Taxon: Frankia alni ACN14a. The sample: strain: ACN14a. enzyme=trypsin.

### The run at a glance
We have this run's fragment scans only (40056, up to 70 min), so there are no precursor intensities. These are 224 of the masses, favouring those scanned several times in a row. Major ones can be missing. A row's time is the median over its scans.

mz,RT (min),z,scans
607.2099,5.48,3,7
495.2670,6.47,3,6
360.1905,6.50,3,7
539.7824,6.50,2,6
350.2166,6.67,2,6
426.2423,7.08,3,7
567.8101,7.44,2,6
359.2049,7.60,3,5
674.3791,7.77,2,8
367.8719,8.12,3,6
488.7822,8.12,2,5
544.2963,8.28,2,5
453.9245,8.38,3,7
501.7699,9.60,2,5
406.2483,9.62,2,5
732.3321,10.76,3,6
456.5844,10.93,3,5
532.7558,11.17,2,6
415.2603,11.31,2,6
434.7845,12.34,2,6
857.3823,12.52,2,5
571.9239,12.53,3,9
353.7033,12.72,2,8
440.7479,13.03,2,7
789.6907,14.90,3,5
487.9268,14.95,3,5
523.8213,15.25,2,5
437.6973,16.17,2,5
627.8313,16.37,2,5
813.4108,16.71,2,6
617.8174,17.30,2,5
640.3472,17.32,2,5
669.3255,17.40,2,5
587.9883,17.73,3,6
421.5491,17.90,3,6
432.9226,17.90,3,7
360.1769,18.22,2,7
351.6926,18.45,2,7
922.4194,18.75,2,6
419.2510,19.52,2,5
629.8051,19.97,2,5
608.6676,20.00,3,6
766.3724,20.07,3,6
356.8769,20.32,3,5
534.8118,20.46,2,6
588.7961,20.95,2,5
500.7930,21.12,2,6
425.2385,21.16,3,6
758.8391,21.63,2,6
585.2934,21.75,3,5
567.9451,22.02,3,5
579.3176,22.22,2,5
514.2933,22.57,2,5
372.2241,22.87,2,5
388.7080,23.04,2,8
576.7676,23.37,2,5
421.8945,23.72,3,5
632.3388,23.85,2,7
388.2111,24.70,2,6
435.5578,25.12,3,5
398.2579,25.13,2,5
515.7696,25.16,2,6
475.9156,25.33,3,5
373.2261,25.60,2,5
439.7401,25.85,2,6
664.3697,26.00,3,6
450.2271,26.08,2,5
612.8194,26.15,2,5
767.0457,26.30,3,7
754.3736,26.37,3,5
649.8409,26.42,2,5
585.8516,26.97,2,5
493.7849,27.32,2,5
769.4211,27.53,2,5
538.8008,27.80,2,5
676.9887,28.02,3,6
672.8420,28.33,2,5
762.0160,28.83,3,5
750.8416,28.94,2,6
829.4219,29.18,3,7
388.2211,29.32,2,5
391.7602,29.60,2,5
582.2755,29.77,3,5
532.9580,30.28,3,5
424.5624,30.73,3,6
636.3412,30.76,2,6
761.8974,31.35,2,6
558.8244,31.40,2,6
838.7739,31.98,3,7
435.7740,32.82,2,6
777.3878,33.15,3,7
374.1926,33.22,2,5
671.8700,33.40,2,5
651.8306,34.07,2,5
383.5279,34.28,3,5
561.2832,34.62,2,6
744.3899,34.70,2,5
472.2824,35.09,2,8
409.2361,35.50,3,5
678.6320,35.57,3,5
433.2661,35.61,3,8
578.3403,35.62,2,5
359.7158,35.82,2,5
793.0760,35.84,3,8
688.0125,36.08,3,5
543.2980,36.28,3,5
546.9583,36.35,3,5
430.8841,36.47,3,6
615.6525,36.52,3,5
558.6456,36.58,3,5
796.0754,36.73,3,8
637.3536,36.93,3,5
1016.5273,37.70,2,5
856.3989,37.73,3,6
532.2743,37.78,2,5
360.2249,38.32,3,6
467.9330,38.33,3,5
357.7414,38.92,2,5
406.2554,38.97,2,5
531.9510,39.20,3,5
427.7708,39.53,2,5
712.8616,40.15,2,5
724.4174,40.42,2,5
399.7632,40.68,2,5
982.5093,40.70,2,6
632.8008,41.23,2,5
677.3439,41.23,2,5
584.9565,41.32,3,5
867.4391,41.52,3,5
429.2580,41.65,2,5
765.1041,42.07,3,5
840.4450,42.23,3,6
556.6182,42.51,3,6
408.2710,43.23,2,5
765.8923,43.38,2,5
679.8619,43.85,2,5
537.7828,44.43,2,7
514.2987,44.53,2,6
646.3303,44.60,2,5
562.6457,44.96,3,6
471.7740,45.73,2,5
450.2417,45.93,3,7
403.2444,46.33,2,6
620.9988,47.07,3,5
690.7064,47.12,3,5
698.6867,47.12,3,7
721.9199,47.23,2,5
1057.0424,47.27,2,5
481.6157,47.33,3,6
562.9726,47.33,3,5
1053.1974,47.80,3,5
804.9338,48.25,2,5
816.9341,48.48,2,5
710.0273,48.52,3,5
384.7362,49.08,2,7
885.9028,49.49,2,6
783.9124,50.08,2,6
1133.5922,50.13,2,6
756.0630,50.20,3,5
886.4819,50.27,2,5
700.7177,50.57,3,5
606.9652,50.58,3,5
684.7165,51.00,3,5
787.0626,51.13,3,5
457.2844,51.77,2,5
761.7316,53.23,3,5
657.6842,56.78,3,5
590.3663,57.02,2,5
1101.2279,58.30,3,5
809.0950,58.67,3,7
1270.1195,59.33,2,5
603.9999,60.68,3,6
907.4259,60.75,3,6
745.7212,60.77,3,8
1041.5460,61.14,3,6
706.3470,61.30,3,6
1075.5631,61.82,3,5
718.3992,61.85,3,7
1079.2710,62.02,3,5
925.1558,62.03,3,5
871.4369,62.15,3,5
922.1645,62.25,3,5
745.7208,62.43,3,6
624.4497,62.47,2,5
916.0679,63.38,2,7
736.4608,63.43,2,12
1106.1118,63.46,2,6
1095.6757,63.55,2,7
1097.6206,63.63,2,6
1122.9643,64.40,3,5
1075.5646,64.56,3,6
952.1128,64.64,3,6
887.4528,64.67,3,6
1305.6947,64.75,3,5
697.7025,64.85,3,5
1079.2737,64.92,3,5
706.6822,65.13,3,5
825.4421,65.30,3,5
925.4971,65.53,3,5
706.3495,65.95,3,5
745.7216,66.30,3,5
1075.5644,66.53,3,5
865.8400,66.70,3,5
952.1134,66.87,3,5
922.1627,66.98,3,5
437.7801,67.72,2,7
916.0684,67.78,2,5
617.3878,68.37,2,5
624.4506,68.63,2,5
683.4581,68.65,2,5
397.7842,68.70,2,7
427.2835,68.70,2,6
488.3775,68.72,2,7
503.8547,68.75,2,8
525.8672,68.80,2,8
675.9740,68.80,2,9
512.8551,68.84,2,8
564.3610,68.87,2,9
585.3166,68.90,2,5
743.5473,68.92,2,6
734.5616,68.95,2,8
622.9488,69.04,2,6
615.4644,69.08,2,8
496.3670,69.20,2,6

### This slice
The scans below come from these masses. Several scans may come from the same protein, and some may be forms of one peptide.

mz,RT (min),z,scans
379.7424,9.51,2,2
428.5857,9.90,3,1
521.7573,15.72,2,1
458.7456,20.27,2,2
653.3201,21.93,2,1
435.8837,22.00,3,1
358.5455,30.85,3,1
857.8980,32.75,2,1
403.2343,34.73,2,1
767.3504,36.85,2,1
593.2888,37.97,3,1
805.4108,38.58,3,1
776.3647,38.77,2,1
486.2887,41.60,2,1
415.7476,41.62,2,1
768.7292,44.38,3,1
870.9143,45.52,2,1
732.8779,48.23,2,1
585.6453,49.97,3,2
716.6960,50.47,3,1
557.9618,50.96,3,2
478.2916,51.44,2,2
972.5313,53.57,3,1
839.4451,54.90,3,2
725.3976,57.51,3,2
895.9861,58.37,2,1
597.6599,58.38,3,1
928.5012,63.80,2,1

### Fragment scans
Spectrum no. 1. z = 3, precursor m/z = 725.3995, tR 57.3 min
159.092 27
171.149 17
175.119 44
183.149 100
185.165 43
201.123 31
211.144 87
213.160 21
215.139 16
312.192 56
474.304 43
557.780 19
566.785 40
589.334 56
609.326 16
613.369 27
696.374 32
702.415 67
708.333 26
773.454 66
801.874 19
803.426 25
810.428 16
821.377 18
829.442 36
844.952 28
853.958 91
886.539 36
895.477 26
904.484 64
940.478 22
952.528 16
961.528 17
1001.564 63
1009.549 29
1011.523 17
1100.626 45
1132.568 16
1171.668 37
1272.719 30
Labelled peaks: 175.119 y1 +R, 474.304 y4 +VVT, 589.334 y5 +D, 702.415 y6 +L, 773.454 y7 +A, 886.539 y8 +L, 1001.564 y9 +D, 1100.626 y10 +V, 1171.668 y11 +A, 1272.719 y12 +T, 853.958 y16++, 904.484 y17++ +T, 1009.549 y19++ +PL, 844.952 y16-H2O++, 895.477 y17-H2O++, 183.149 int. PL-CO, 201.123 int. VT, 211.144 int. PL, 215.139 int. LT, 312.192 int. PLT, 609.326 int. PLTPAE
Possible peptides:
1. GVPLTPAEHTAVDLALDVVTR [very strong]
Protein: ATP-binding protein (Partial match) (FRAAL0035, Q0RUM1)

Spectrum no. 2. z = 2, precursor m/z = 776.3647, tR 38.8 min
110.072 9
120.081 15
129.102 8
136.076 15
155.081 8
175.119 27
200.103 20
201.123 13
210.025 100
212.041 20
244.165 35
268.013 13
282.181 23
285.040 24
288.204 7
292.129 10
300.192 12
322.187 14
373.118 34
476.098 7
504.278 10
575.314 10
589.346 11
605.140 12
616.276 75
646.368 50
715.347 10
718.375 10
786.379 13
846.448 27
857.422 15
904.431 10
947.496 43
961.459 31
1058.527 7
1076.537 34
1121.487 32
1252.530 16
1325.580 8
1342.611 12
Labelled peaks: 244.165 y2 +PK, 616.276 y5 +PC[+57.0215]D, 715.347 y6 +V, 786.379 y7 +A, 857.422 y8 +A, 200.103 b3 +GAA, 129.102 y1-H2O, 373.118 int. PC[+57.0215]D, 120.081 imm F, 136.076 imm Y
Possible peptides:
1. GAAFGYQAAVPC[+57.0215]DPK [strong]
Protein: ATP-binding protein (Partial match) (FRAAL0035, Q0RUM1)
Looks chimeric with: LSVMC[+57.0215]GGEVDTVER, 2+, precursor 776.36. Ions: 175.119 y1, 201.123 b2, 300.192 b3, 504.278 y4, 718.375 y6, 961.459 y9, 1121.487 y10, 1252.530 y11

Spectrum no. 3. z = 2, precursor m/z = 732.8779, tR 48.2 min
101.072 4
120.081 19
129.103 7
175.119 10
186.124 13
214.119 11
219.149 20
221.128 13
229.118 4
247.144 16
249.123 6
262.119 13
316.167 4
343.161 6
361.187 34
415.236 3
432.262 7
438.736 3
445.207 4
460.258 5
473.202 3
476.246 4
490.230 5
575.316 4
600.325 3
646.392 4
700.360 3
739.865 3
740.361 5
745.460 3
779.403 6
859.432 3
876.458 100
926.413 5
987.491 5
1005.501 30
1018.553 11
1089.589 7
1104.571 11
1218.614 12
Labelled peaks: 175.119 y1 +R, 476.246 y4 +ATE, 575.316 y5 +V, 779.403 y7 +GF, 876.458 y8 +P, 438.736 y8++, 1005.501 y9 +E, 1104.571 y10 +V, 1218.614 y11 +N, 247.144 b2 +VF, 361.187 b3 +N, 460.258 b4 +V, 859.432 y8-NH3, 987.491 y9-H2O, 219.149 a2, 432.262 a4, 186.124 int. NV-CO, 214.119 int. NV, 229.118 int. VE, 262.119 int. FN, 343.161 int. NVE, 490.230 int. FNVE, 120.081 imm F
Possible peptides:
1. VFNVEPGFVATER [very strong]
Protein: Short chain dehydrogenase/reductase (FRAAL3042, Q0RLB9)
Looks chimeric with: FTQAGSEVSTLLGR, 2+, precursor 733.39. Ions: 249.123 b2, 646.392 y6, 745.460 y7, 1018.553 y10, 1089.589 y11

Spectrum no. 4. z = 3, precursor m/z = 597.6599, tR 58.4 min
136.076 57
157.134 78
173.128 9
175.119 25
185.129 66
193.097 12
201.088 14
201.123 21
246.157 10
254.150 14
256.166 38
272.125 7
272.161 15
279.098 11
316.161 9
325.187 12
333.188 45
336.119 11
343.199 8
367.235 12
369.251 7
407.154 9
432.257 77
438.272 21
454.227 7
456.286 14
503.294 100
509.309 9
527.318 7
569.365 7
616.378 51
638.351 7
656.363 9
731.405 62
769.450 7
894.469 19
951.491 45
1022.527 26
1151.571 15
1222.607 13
Labelled peaks: 175.119 y1 +R, 246.157 y2 +A, 333.188 y3 +S, 432.257 y4 +V, 503.294 y5 +A, 616.378 y6 +L, 731.405 y7 +D, 894.469 y8 +Y, 951.491 y9 +G, 1022.527 y10 +A, 1151.571 y11 +E, 1222.607 y12 +A, 185.129 b2 +AI, 256.166 b3 +A, 369.251 b4 +L, 456.286 b5 +S, 569.365 b6 +L, 769.450 b8 +AE, 316.161 y3-NH3, 438.272 b5-H2O, 157.134 a2, 173.128 int. LS-CO, 201.088 int. AE, 201.123 int. LS, 254.150 int. ALS-H2O, 272.125 int. AEA, 272.161 int. ALS, 279.098 int. YD, 336.119 int. GYD, 407.154 int. AGYD, 136.076 imm Y
Possible peptides:
1. AIALSLAEAGYDLAVSAR [very strong]
Protein: Short chain dehydrogenase/reductase (FRAAL3042, Q0RLB9)

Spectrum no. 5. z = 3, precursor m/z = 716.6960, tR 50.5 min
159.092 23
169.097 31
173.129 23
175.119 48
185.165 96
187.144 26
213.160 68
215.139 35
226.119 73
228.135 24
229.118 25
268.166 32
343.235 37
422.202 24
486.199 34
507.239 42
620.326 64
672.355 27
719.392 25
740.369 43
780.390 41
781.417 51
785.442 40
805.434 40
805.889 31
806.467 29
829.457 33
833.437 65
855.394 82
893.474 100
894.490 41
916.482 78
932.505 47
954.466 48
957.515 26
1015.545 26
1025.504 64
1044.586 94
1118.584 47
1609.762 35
Labelled peaks: 175.119 y1 +R, 740.369 y6, 855.394 y7 +D, 954.466 y8 +V, 1025.504 y9 +A, 1609.762 y14, 213.160 b2 +VI, 185.165 a2, 486.199 int. PSWD, 159.092 imm W
Possible peptides:
1. VITPQPSWDVAVDADELHR [strong]
Protein: HD domain-containing protein (FRAAL3713, Q0RJF6)
Looks chimeric with: IVAEHTEIPAGVVNVISSADK, 3+, precursor 717.06. Ions: 507.239 y5, 620.326 y6, 719.392 y7, 780.390 b7, 833.437 y8, 893.474 b8, 932.505 y9, 1118.584 b11

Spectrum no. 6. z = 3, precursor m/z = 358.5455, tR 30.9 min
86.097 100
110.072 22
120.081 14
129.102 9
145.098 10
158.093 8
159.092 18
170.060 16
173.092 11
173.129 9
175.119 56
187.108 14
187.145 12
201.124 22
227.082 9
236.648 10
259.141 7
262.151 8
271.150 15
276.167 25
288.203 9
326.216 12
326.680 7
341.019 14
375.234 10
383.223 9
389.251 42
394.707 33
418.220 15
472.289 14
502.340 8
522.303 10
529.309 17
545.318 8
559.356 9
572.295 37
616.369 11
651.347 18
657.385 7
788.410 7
Labelled peaks: 175.119 y1 +R, 276.167 y2 +T, 389.251 y3 +I, 502.340 y4 +I, 559.356 y5 +G, 271.150 b2 +NR, 418.220 b3 +F, 572.295 b5 +PG, 158.093 y1-NH3, 259.141 y2-NH3, 86.097 imm L/I, 120.081 imm F
Possible peptides:
1. NRFPGIITR [very strong]
Protein: Molybdenum binding protein (modA, Q0RC93)

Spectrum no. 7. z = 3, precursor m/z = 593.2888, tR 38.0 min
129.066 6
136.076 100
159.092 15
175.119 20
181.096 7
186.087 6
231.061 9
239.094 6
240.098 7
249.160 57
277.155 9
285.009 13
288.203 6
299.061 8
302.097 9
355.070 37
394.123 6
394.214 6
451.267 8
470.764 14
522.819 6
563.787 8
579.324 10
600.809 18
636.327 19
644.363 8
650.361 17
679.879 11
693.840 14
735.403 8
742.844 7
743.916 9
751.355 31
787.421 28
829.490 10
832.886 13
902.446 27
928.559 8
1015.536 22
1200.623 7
Labelled peaks: 175.119 y1 +R, 288.203 y2 +L, 451.267 y3 +Y, 579.324 y4 +Q, 650.361 y5 +A, 787.421 y6 +H, 394.214 y6++, 902.446 y7 +D, 1015.536 y8 +L, 600.809 y10++ +GQ, 636.327 y11++ +A, 693.840 y12++ +D, 751.355 y13++ +D, 832.886 y14++ +Y, 277.155 b2 +LY, 563.787 y9-NH3++, 742.844 y13-NH3++, 249.160 a2, 129.066 int. AG, 186.087 int. GQ, 231.061 int. DD, 302.097 int. DDA, 394.123 int. YDD, 136.076 imm Y
Possible peptides:
1. LYDDAGQLDHAQYLR [very strong]
Protein: HD domain-containing protein (FRAAL3713, Q0RJF6)

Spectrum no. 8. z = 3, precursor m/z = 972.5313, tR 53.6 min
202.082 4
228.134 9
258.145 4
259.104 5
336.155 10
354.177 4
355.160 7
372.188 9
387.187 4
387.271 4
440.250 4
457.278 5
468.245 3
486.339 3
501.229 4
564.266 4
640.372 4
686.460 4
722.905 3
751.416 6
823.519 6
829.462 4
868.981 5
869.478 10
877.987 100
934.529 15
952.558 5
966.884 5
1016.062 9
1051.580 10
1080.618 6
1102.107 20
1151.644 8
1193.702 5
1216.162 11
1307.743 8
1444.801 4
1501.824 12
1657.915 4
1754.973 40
Labelled peaks: 387.271 y3 +LVR, 486.339 y4 +V, 686.460 y6 +SI, 823.519 y7 +H, 952.558 y8 +E, 1080.618 y9 +Q, 1193.702 y10 +L, 1307.743 y11 +N, 1444.801 y12 +H, 722.905 y12++, 1501.824 y13 +G, 751.416 y13++, 1657.915 y15 +GV, 829.462 y15++, 1754.973 y16 +P, 877.987 y16++, 934.529 y17++ +I, 1016.062 y18++ +Y, 1051.580 y19++ +A, 1102.107 y20++ +T, 1151.644 y21++ +V, 1216.162 y22++ +E, 228.134 b2 +LN, 372.188 b4 +SG, 868.981 y16-H2O++, 869.478 y16-NH3++, 354.177 b4-H2O, 355.160 b4-NH3, 468.245 b5-NH3, 202.082 int. NS, 258.145 int. SGI, 259.104 int. NSG, 336.155 int. TAY, 387.187 int. SGIE
Possible peptides:
1. LNSGIEVTAYIPGVGHNLQEHSIVLVR [very strong]
Protein: Small ribosomal subunit protein uS12 (rpsL, Q0RRS6)

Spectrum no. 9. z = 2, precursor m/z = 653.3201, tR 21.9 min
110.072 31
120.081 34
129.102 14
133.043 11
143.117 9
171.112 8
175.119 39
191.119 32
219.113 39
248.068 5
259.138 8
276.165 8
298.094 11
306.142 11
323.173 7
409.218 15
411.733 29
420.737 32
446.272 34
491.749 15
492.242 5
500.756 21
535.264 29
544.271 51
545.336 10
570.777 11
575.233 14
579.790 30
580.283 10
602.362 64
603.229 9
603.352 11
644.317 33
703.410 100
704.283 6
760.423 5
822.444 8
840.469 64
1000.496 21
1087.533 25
Labelled peaks: 175.119 y1 +R, 276.165 y2 +T, 446.272 y4 +GL, 545.336 y5 +V, 602.362 y6 +G, 703.410 y7 +T, 840.469 y8 +H, 420.737 y8++, 1000.496 y9 +C[+57.0215], 500.756 y9++, 1087.533 y10 +S, 544.271 y10++, 579.790 y11++ +A, 219.113 b2 +FA, 306.142 b3 +S, 603.229 b5 +C[+57.0215]H, 704.283 b6 +T, 259.138 y2-NH3, 411.733 y8-H2O++, 491.749 y9-H2O++, 492.242 y9-NH3++, 535.264 y10-H2O++, 570.777 y11-H2O++, 191.119 a2, 644.317 precursor-H2O++, 143.117 int. GL-CO, 171.112 int. GL, 248.068 int. SC[+57.0215], 110.072 imm H, 120.081 imm F, 133.043 imm C(cam)
Possible peptides:
1. FASC[+57.0215]HTGVGLTR [very strong]
Protein: HD domain-containing protein (FRAAL3713, Q0RJF6)

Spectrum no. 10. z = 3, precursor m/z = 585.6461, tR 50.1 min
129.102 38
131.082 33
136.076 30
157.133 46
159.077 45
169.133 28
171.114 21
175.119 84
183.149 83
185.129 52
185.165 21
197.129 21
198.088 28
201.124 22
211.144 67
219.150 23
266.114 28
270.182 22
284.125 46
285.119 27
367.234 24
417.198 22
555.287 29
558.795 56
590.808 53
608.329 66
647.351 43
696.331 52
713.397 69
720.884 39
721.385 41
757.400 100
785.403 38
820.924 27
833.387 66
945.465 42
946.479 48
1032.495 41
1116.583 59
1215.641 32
Labelled peaks: 175.119 y1 +R, 696.331 y6, 833.387 y7 +H, 417.198 y7++, 946.479 y8 +L, 1116.583 y10 +GI, 558.795 y10++, 1215.641 y11 +V, 608.329 y11++, 713.397 y13++ +PL, 159.077 b2 +AS, 198.088 b3-H2O, 131.082 a2, 171.114 int. GI, 183.149 int. PL-CO, 211.144 int. PL, 270.182 int. LVG, 367.234 int. PLVG, 136.076 imm Y
Possible peptides:
1. ASGNPLVGILHTEYAGR [very strong]
Protein: Short chain dehydrogenase/reductase (FRAAL3042, Q0RLB9)

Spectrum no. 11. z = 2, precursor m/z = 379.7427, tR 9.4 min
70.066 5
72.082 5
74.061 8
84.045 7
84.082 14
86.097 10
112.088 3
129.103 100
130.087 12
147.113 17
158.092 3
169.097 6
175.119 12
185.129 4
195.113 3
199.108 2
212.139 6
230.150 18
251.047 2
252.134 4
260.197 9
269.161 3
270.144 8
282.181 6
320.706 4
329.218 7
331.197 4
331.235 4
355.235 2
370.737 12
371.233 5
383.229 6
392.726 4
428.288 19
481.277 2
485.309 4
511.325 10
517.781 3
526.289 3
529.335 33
Labelled peaks: 147.113 y1 +K, 260.197 y2 +L, 331.235 y3 +A, 428.288 y4 +P, 529.335 y5 +T, 329.218 y6++ +K, 230.150 b2 +TK, 331.197 b3 +T, 129.103 y1-H2O, 130.087 y1-NH3, 511.325 y5-H2O, 320.706 y6-NH3++, 212.139 b2-H2O, 481.277 b5-H2O, 74.061 a1, 370.737 precursor-H2O++, 371.233 precursor-NH3++, 169.097 int. PA, 185.129 int. AL, 199.108 int. TP, 252.134 int. TPA-H2O, 270.144 int. TPA, 282.181 int. PAL, 383.229 int. TPAL, 70.066 imm P, 84.082 imm K-NH3, 86.097 imm L/I
Possible peptides:
1. TKTPALK [very strong]
Protein: Small ribosomal subunit protein uS12 (rpsL, Q0RRS6)

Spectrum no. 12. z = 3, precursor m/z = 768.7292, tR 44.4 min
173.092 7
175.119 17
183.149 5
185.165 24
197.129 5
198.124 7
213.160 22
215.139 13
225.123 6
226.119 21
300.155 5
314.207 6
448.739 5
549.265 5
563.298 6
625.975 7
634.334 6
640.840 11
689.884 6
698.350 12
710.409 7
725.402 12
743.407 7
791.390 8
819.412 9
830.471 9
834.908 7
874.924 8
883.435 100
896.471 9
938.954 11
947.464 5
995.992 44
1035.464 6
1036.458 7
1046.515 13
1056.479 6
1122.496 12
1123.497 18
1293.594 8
Against scan 5, the neutral mass is about 156.10 Da heavier. The peaks in common include that scan's b2 and y1. Shifted by that mass: scan 5's y6 to 896.471 (y7 here).
Labelled peaks: 175.119 y1 +R, 710.409 y5, 896.471 y7 +AD, 448.739 y7++, 640.840 y11++, 698.350 y12++ +D, 791.390 y13++ +W, 834.908 y14++ +S, 883.435 y15++ +P, 947.464 y16++ +Q, 995.992 y17++ +P, 1046.515 y18++ +T, 213.160 b2 +VI, 314.207 b3 +T, 874.924 y15-NH3++, 938.954 y16-NH3++, 185.165 a2, 197.129 int. IT-H2O, 198.124 int. PQ-CO, 215.139 int. IT, 226.119 int. PQ
Possible peptides:
1. VITPQPSWDVAVDADELHRR [very strong]
Protein: HD domain-containing protein (FRAAL3713, Q0RJF6)

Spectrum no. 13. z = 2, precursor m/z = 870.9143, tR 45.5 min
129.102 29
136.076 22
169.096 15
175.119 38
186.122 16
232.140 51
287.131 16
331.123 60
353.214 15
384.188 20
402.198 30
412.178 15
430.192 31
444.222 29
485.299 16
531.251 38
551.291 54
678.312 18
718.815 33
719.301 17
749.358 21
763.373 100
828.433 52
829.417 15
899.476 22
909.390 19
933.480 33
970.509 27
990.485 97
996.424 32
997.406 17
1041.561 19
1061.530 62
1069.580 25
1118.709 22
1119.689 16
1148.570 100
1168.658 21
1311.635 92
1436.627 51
Labelled peaks: 175.119 y1 +R, 551.291 y5, 763.373 y7 +PD, 933.480 y9 +GL, 990.485 y10 +G, 1061.530 y11 +A, 1148.570 y12 +S, 1311.635 y13 +Y, 331.123 b4, 430.192 b5 +V, 412.178 b5-H2O, 402.198 a5, 136.076 imm Y
Possible peptides:
1. DTGGVYSAGGLPDAAAYR [very strong]
Protein: Glucanase (celA2, Q0RFZ2)
Looks chimeric with: SGAAVSVVVAAPGYPAAPR, 2+, precursor 870.48. Ions: 828.433 y8, 899.476 y9, 970.509 y10, 1069.580 y11

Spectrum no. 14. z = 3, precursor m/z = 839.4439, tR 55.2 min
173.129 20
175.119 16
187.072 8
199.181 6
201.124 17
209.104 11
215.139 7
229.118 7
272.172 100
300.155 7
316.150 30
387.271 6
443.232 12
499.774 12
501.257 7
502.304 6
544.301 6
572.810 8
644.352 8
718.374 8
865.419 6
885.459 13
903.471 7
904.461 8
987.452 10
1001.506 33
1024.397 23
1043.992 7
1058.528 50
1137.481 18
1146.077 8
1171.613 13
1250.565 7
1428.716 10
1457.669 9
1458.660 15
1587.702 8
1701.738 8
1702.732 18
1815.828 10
Labelled peaks: none made
Possible peptides: none found

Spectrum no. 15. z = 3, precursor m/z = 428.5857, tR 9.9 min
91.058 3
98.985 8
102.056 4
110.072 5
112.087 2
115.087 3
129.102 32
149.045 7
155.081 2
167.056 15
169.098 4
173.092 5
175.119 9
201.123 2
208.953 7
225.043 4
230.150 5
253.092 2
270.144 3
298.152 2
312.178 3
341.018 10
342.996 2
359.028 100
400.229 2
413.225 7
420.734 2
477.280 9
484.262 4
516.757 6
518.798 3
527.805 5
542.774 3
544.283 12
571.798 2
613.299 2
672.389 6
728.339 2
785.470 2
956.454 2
Relative to scan 11, the neutral mass is about 525.26 Da heavier. The peaks in common include scan 11's b2. Shifted by that mass: scan 11's y1 to 672.389 (y6 here), y2 to 785.470 (y7 here).
Labelled peaks: 175.119 y1 +R, 400.229 y3 +PQ, 544.283 y5 +GS, 672.389 y6 +K, 785.470 y7 +L, 477.280 y9++ +PA, 527.805 y10++ +T, 230.150 b2 +TK, 518.798 y10-H2O++, 112.087 imm R-NH3
Possible peptides:
1. TKTPALKGSPQR [very strong]
Protein: Small ribosomal subunit protein uS12 (rpsL, Q0RRS6)

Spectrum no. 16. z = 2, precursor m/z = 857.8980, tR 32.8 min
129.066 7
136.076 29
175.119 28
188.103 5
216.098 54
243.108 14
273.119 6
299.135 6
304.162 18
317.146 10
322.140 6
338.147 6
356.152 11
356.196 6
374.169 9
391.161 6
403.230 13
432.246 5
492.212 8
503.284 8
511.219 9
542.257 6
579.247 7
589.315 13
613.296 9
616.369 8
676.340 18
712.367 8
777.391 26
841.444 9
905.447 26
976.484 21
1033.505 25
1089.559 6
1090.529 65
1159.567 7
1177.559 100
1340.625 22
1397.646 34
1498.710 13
Labelled peaks: 175.119 y1 +R, 304.162 y2 +E, 403.230 y3 +V, 589.315 y4 +W, 676.340 y5 +S, 777.391 y6 +T, 905.447 y7 +Q, 976.484 y8 +A, 1033.505 y9 +G, 1090.529 y10 +G, 1177.559 y11 +S, 1340.625 y12 +Y, 1397.646 y13 +G, 216.098 b2 +TN, 317.146 b3 +T, 374.169 b4 +G, 299.135 b3-H2O, 188.103 a2, 129.066 int. GA, 273.119 int. NTG, 322.140 int. TGY, 136.076 imm Y
Possible peptides:
1. TNTGYSGGAQTSWVER via the M+1 peak [very strong]
Protein: Phosphoesterase (FRAAL3959, Q0RIR4)

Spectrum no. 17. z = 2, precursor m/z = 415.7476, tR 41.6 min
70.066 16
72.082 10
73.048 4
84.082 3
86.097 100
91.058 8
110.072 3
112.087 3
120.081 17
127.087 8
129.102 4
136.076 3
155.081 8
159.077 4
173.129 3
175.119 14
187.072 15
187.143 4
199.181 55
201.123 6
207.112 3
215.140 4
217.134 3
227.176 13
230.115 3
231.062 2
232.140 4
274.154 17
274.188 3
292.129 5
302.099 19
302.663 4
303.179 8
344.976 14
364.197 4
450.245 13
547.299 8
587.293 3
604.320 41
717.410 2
Labelled peaks: 175.119 y1 +R, 232.140 y2 +G, 303.179 y3 +A, 450.245 y4 +F, 547.299 y5 +P, 274.154 y5++, 604.320 y6 +G, 302.663 y6++, 717.410 y7 +L, 227.176 b2 +LL, 587.293 y6-NH3, 199.181 a2, 127.087 int. GP-CO, 155.081 int. GP, 70.066 imm P, 86.097 imm L/I, 112.087 imm R-NH3, 120.081 imm F
Possible peptides:
1. LLGPFAGR [very strong]
Protein: ATP-binding protein (Partial match) (FRAAL0035, Q0RUM1)

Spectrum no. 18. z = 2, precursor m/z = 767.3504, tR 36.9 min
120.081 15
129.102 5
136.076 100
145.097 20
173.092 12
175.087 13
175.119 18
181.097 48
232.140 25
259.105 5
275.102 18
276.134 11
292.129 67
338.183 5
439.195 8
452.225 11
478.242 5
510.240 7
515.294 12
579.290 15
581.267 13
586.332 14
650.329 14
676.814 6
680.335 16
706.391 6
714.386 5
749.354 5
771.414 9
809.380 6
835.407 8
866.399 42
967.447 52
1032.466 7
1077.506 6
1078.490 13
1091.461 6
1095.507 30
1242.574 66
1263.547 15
Labelled peaks: 175.119 y1 +R, 338.183 y2 +Y, 452.225 y3 +N, 581.267 y4 +E, 680.335 y5 +V, 809.380 y6 +E, 866.399 y7 +G, 967.447 y8 +T, 1095.507 y9 +Q, 1242.574 y10 +F, 292.129 b2 +YQ, 439.195 b3 +F, 676.814 y11-H2O++, 275.102 b2-NH3, 276.134 int. QF, 120.081 imm F, 136.076 imm Y
Possible peptides:
1. YQFQTGEVENYR [very strong]
Protein: Phosphoesterase (FRAAL3959, Q0RIR4)

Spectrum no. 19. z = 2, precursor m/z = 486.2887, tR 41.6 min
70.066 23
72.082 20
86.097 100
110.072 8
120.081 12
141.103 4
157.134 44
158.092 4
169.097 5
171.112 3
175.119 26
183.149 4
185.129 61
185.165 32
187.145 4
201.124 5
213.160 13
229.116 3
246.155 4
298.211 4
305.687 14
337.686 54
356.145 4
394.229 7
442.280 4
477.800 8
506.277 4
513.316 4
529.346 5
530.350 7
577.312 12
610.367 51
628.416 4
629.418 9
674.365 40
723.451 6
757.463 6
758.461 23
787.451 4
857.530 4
Labelled peaks: 175.119 y1 +R, 246.155 y2 +A, 506.277 y4 +M[+15.9949]L, 577.312 y5 +A, 674.365 y6 +P, 337.686 y6++, 787.451 y7 +L, 394.229 y7++, 185.129 b2 +AL, 298.211 b3 +L, 158.092 y1-NH3, 442.280 y4-CH4SO, 513.316 y5-CH4SO, 610.367 y6-CH4SO, 305.687 y6-CH4SO++, 723.451 y7-CH4SO, 157.134 a2, 141.103 int. PA-CO, 169.097 int. PA, 70.066 imm P, 86.097 imm L/I
Possible peptides:
1. ALLPAM[+15.9949]LAR [very strong]
Protein: Short chain dehydrogenase/reductase (FRAAL3042, Q0RLB9)

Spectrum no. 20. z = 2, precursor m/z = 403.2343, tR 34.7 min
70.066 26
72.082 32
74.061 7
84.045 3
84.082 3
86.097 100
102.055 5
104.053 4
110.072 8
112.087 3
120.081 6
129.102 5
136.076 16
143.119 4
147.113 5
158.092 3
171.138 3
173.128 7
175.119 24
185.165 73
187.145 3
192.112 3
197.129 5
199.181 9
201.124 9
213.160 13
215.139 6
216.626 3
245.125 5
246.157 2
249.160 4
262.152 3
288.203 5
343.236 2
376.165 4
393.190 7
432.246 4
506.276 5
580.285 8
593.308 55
Labelled peaks: 175.119 y1 +R, 262.152 y2 +S, 393.190 y3 +M, 506.276 y4 +L, 593.308 y5 +S, 213.160 b2 +LV, 158.092 y1-NH3, 245.125 y2-NH3, 376.165 y3-NH3, 185.165 a2, 173.128 int. SL-CO, 201.124 int. SL, 72.082 imm V, 86.097 imm L/I, 104.053 imm M, 112.087 imm R-NH3
Possible peptides:
1. LVSLMSR [very strong]
Protein: Molybdenum binding protein (modA, Q0RC93)

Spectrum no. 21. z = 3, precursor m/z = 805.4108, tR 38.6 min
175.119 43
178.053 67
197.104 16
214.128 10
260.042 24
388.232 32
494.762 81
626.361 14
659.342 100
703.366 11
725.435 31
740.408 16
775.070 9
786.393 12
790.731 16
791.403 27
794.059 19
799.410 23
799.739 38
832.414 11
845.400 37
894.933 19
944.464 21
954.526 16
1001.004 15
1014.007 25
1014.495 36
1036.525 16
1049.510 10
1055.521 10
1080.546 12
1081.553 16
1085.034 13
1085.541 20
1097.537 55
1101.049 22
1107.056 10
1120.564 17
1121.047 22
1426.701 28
Labelled peaks: 175.119 y1 +R, 388.232 y4 +AAA, 703.366 y7 +SVE, 832.414 y8 +E, 494.762 y9++ +R, 659.342 y12++ +LTD, 845.400 y15++ +PC[+57.0215]D, 894.933 y16++ +V, 944.464 y17++ +V, 1001.004 y18++ +L, 1036.525 y19++ +A, 1101.049 y20++ +E, 214.128 b2 +GR, 626.361 b6, 725.435 b7 +V, 1097.537 b10 +PC[+57.0215]D, 1426.701 b13 +LTD, 1014.007 b18++, 1049.510 b19++ +A, 1085.034 b20++ +A, 1120.564 b21++ +A, 1085.541 y10-H2O, 197.104 b2-NH3, 799.410 precursor-H2O+++, 799.739 precursor-NH3+++
Possible peptides:
1. GREALVVPC[+57.0215]DLTDRESVEAAAR [very strong]
Protein: Short chain dehydrogenase/reductase (FRAAL3042, Q0RLB9)

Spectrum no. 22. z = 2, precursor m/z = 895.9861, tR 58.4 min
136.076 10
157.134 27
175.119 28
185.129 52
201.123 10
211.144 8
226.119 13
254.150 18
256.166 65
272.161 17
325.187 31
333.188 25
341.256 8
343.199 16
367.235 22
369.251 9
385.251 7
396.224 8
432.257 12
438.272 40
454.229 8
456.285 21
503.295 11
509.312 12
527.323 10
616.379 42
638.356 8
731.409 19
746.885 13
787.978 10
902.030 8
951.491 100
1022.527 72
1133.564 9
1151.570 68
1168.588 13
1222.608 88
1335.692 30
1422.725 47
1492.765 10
The same neutral mass as scan 4, in a different charge state and at about the same time. Shared peaks include scan 4's y4, y5, y6, y7, y9, y10, y11 and y12.
Labelled peaks: 175.119 y1 +R, 333.188 y3 +SA, 432.257 y4 +V, 503.295 y5 +A, 616.379 y6 +L, 731.409 y7 +D, 951.491 y9 +GY, 1022.527 y10 +A, 1151.570 y11 +E, 1222.608 y12 +A, 1335.692 y13 +L, 1422.725 y14 +S, 185.129 b2 +AI, 256.166 b3 +A, 369.251 b4 +L, 456.285 b5 +S, 1133.564 y11-H2O, 438.272 b5-H2O, 157.134 a2, 341.256 a4, 201.123 int. LS, 254.150 int. ALS-H2O, 272.161 int. ALS, 136.076 imm Y
Possible peptides:
1. AIALSLAEAGYDLAVSAR [very strong]
Protein: Short chain dehydrogenase/reductase (FRAAL3042, Q0RLB9)

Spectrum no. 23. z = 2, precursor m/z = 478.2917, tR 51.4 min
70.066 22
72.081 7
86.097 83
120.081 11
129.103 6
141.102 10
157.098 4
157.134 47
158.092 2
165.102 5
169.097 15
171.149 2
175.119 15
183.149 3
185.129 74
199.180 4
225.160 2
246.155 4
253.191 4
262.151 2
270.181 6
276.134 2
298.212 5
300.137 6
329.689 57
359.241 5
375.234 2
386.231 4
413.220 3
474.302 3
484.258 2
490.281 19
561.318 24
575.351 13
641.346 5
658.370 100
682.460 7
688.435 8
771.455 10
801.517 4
Compared with scan 19, this peptide measures about 15.99 Da lighter. Recurring here: that scan's b2, b3, y1 and y2. Moved by the same mass, divided by the ion's charge: that scan's y4 to 490.281, y5 to 561.318, y6 to 658.370, y6++ to 329.689, y7 to 771.455.
Labelled peaks: 175.119 y1 +R, 246.155 y2 +A, 359.241 y3 +L, 490.281 y4 +M, 561.318 y5 +A, 658.370 y6 +P, 329.689 y6++, 771.455 y7 +L, 386.231 y7++, 185.129 b2 +AL, 298.212 b3 +L, 158.092 y1-NH3, 641.346 y6-NH3, 157.134 a2, 141.102 int. PA-CO, 169.097 int. PA, 300.137 int. PAM, 413.220 int. LPAM, 484.258 int. PAMLA, 70.066 imm P, 86.097 imm L/I
Possible peptides:
1. ALLPAMLAR [very strong]
Protein: Short chain dehydrogenase/reductase (FRAAL3042, Q0RLB9)

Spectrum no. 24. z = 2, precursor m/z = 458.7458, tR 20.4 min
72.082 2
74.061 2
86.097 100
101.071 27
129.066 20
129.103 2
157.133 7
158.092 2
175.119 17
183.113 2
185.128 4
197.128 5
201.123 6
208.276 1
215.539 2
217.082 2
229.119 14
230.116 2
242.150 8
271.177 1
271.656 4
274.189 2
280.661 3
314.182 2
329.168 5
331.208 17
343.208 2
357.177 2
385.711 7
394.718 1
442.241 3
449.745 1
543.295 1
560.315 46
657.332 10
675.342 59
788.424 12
Labelled peaks: 175.119 y1 +R, 274.189 y2 +V, 331.208 y3 +G, 560.315 y5 +TQ, 280.661 y5++, 675.342 y6 +D, 788.424 y7 +L, 394.718 y7++, 129.066 b2 +GA, 242.150 b3 +L, 357.177 b4 +D, 158.092 y1-NH3, 314.182 y3-NH3, 442.241 y4-NH3, 271.656 y5-H2O++, 657.332 y6-H2O, 329.168 y6-H2O++, 385.711 y7-H2O++, 101.071 a2, 449.745 precursor-H2O++, 157.133 int. AL-CO, 185.128 int. AL, 201.123 int. LD-CO, 217.082 int. DT, 229.119 int. LD, 230.116 int. TQ, 72.082 imm V, 74.061 imm T, 86.097 imm L/I
Possible peptides:
1. GALDTQGVR [very strong]
Protein: Small ribosomal subunit protein uS12 (rpsL, Q0RRS6)

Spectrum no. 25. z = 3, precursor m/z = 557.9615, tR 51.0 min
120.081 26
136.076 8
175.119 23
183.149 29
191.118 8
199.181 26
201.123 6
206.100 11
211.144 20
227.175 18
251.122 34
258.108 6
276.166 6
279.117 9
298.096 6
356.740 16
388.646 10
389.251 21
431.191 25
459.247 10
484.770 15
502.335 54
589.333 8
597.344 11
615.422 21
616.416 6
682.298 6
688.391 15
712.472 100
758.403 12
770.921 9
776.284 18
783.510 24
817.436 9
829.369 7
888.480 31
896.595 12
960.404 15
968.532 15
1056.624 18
Labelled peaks: 175.119 y1 +R, 276.166 y2 +T, 389.251 y3 +L, 502.335 y4 +I, 615.422 y5 +I, 712.472 y6 +P, 356.740 y6++, 783.510 y7 +A, 896.595 y8 +I, 1056.624 y9 +C[+57.0215], 597.344 y10++ +H, 770.921 y13++ +FEA, 279.117 b2 +MF, 776.284 b6, 388.646 b6++, 960.404 b8 +IA, 251.122 a2, 183.149 int. PI-CO, 199.181 int. II-CO, 211.144 int. PI, 227.175 int. II, 298.096 int. HC[+57.0215], 120.081 imm F
Possible peptides:
1. MFEAHC[+57.0215]IAPIILTR [very strong]
Protein: Short chain dehydrogenase/reductase (FRAAL3042, Q0RLB9)

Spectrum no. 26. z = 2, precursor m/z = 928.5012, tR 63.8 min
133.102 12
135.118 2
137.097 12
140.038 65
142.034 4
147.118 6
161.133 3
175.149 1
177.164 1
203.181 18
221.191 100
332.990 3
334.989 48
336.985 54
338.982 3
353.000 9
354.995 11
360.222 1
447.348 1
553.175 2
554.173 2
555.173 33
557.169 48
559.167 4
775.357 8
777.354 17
Labelled peaks: none made
Possible peptides: no peptide assigned

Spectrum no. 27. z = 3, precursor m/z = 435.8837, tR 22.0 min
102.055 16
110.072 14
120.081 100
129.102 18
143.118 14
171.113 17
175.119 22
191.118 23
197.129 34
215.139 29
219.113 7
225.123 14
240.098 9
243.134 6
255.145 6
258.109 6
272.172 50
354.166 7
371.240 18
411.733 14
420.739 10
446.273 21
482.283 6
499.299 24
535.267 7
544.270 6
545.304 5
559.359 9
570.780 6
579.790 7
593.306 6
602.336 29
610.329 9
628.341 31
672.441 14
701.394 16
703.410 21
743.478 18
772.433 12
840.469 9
The same neutral mass as scan 9, at another charge and at about the same time. The peaks in common include scan 9's b2, y1, y4, y7, y8, y8++, y10++ and y11++.
Labelled peaks: 175.119 y1 +R, 446.273 y4 +GLT, 703.410 y7 +TGV, 840.469 y8 +H, 420.739 y8++, 544.270 y10++ +SC[+57.0215], 579.790 y11++ +A, 219.113 b2 +FA, 371.240 y3-H2O, 411.733 y8-H2O++, 535.267 y10-H2O++, 570.780 y11-H2O++, 191.118 a2, 143.118 int. GL-CO, 171.113 int. GL, 197.129 int. LT-H2O, 215.139 int. LT, 110.072 imm H, 120.081 imm F
Possible peptides:
1. FASC[+57.0215]HTGVGLTR [very strong]
Protein: HD domain-containing protein (FRAAL3713, Q0RJF6)

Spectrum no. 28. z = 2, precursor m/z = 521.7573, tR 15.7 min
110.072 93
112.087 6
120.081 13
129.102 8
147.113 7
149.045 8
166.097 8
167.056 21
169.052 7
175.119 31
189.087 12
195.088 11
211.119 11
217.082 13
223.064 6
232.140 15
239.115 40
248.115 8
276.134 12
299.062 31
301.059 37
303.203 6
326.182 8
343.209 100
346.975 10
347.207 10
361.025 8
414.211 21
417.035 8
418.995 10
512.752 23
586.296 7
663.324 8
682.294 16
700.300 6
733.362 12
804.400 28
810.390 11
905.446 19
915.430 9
Labelled peaks: 175.119 y1 +R, 343.209 y3 +PA, 586.296 y6 +GAD, 733.362 y7 +F, 804.400 y8 +A, 905.446 y9 +T, 239.115 b2 +HT, 700.300 b7, 326.182 y3-NH3, 682.294 b7-H2O, 211.119 a2, 512.752 precursor-H2O++, 276.134 int. AFG, 110.072 imm H, 112.087 imm R-NH3, 120.081 imm F
Possible peptides:
1. HTAFGADPAR [very strong]
Protein: Phosphoesterase (FRAAL3959, Q0RIR4)

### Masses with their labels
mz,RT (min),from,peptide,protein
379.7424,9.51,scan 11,TKTPALK,rpsL
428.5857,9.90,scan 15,TKTPALKGSPQR,rpsL
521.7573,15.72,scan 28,HTAFGADPAR,Phosphoesterase (Q0RIR4)
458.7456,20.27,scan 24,GALDTQGVR,rpsL
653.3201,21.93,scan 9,FASC[+57.0215]HTGVGLTR,HD domain-containing protein (Q0RJF6)
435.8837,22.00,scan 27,FASC[+57.0215]HTGVGLTR,HD domain-containing protein (Q0RJF6)
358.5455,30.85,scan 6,NRFPGIITR,modA
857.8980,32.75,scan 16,TNTGYSGGAQTSWVER via the M+1 peak,Phosphoesterase (Q0RIR4)
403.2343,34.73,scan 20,LVSLMSR,modA
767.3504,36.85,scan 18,YQFQTGEVENYR,Phosphoesterase (Q0RIR4)
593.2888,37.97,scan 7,LYDDAGQLDHAQYLR,HD domain-containing protein (Q0RJF6)
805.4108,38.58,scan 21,GREALVVPC[+57.0215]DLTDRESVEAAAR,Short chain dehydrogenase/reductase (Q0RLB9)
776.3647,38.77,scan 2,GAAFGYQAAVPC[+57.0215]DPK,ATP-binding protein (Partial match) (Q0RUM1)
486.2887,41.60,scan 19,ALLPAM[+15.9949]LAR,Short chain dehydrogenase/reductase (Q0RLB9)
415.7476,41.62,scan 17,LLGPFAGR,ATP-binding protein (Partial match) (Q0RUM1)
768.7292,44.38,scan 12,VITPQPSWDVAVDADELHRR,HD domain-containing protein (Q0RJF6)
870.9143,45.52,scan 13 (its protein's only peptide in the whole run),DTGGVYSAGGLPDAAAYR,celA2 (rests on one peptide)
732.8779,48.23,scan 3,VFNVEPGFVATER,Short chain dehydrogenase/reductase (Q0RLB9)
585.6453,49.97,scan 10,ASGNPLVGILHTEYAGR,Short chain dehydrogenase/reductase (Q0RLB9)
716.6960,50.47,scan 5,VITPQPSWDVAVDADELHR,HD domain-containing protein (Q0RJF6)
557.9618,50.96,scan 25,MFEAHC[+57.0215]IAPIILTR,Short chain dehydrogenase/reductase (Q0RLB9)
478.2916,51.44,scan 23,ALLPAMLAR,Short chain dehydrogenase/reductase (Q0RLB9)
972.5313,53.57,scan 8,LNSGIEVTAYIPGVGHNLQEHSIVLVR,rpsL
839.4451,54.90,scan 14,unknown,-
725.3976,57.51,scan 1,GVPLTPAEHTAVDLALDVVTR,ATP-binding protein (Partial match) (Q0RUM1)
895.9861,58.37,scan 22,AIALSLAEAGYDLAVSAR,Short chain dehydrogenase/reductase (Q0RLB9)
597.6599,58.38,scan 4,AIALSLAEAGYDLAVSAR,Short chain dehydrogenase/reductase (Q0RLB9)
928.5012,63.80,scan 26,unknown,-

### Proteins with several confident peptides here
- Scans 1, 2 and 17: 3 peptides of ATP-binding protein (Partial match) (FRAAL0035, Q0RUM1). These scans cover residues 173-180, 265-279 and 342-362 of its 674 residues.
- Scans 3, 4, 10, 19, 21, 22, 23 and 25: 6 peptides of Short chain dehydrogenase/reductase (FRAAL3042, Q0RLB9). These scans cover residues 27-44, 81-102, 140-162, 197-213 and 217-229 of its 286 residues.
- Scans 5, 7, 9, 12 and 27: 4 peptides of HD domain-containing protein (FRAAL3713, Q0RJF6). These scans cover residues 2-21, 74-88 and 109-120 of its 207 residues.
- Scans 6 and 20: 2 peptides of Molybdenum binding protein (modA, Q0RC93). These scans cover residues 71-79 and 98-104 of its 135 residues.
- Scans 8, 11, 15 and 24: 4 peptides of Small ribosomal subunit protein uS12 (rpsL, Q0RRS6). These scans cover residues 19-30, 57-83 and 100-108 of its 124 residues.
- Scans 16, 18 and 28: 3 peptides of Phosphoesterase (FRAAL3959, Q0RIR4). These scans cover residues 75-84, 353-368 and 468-479 of its 560 residues.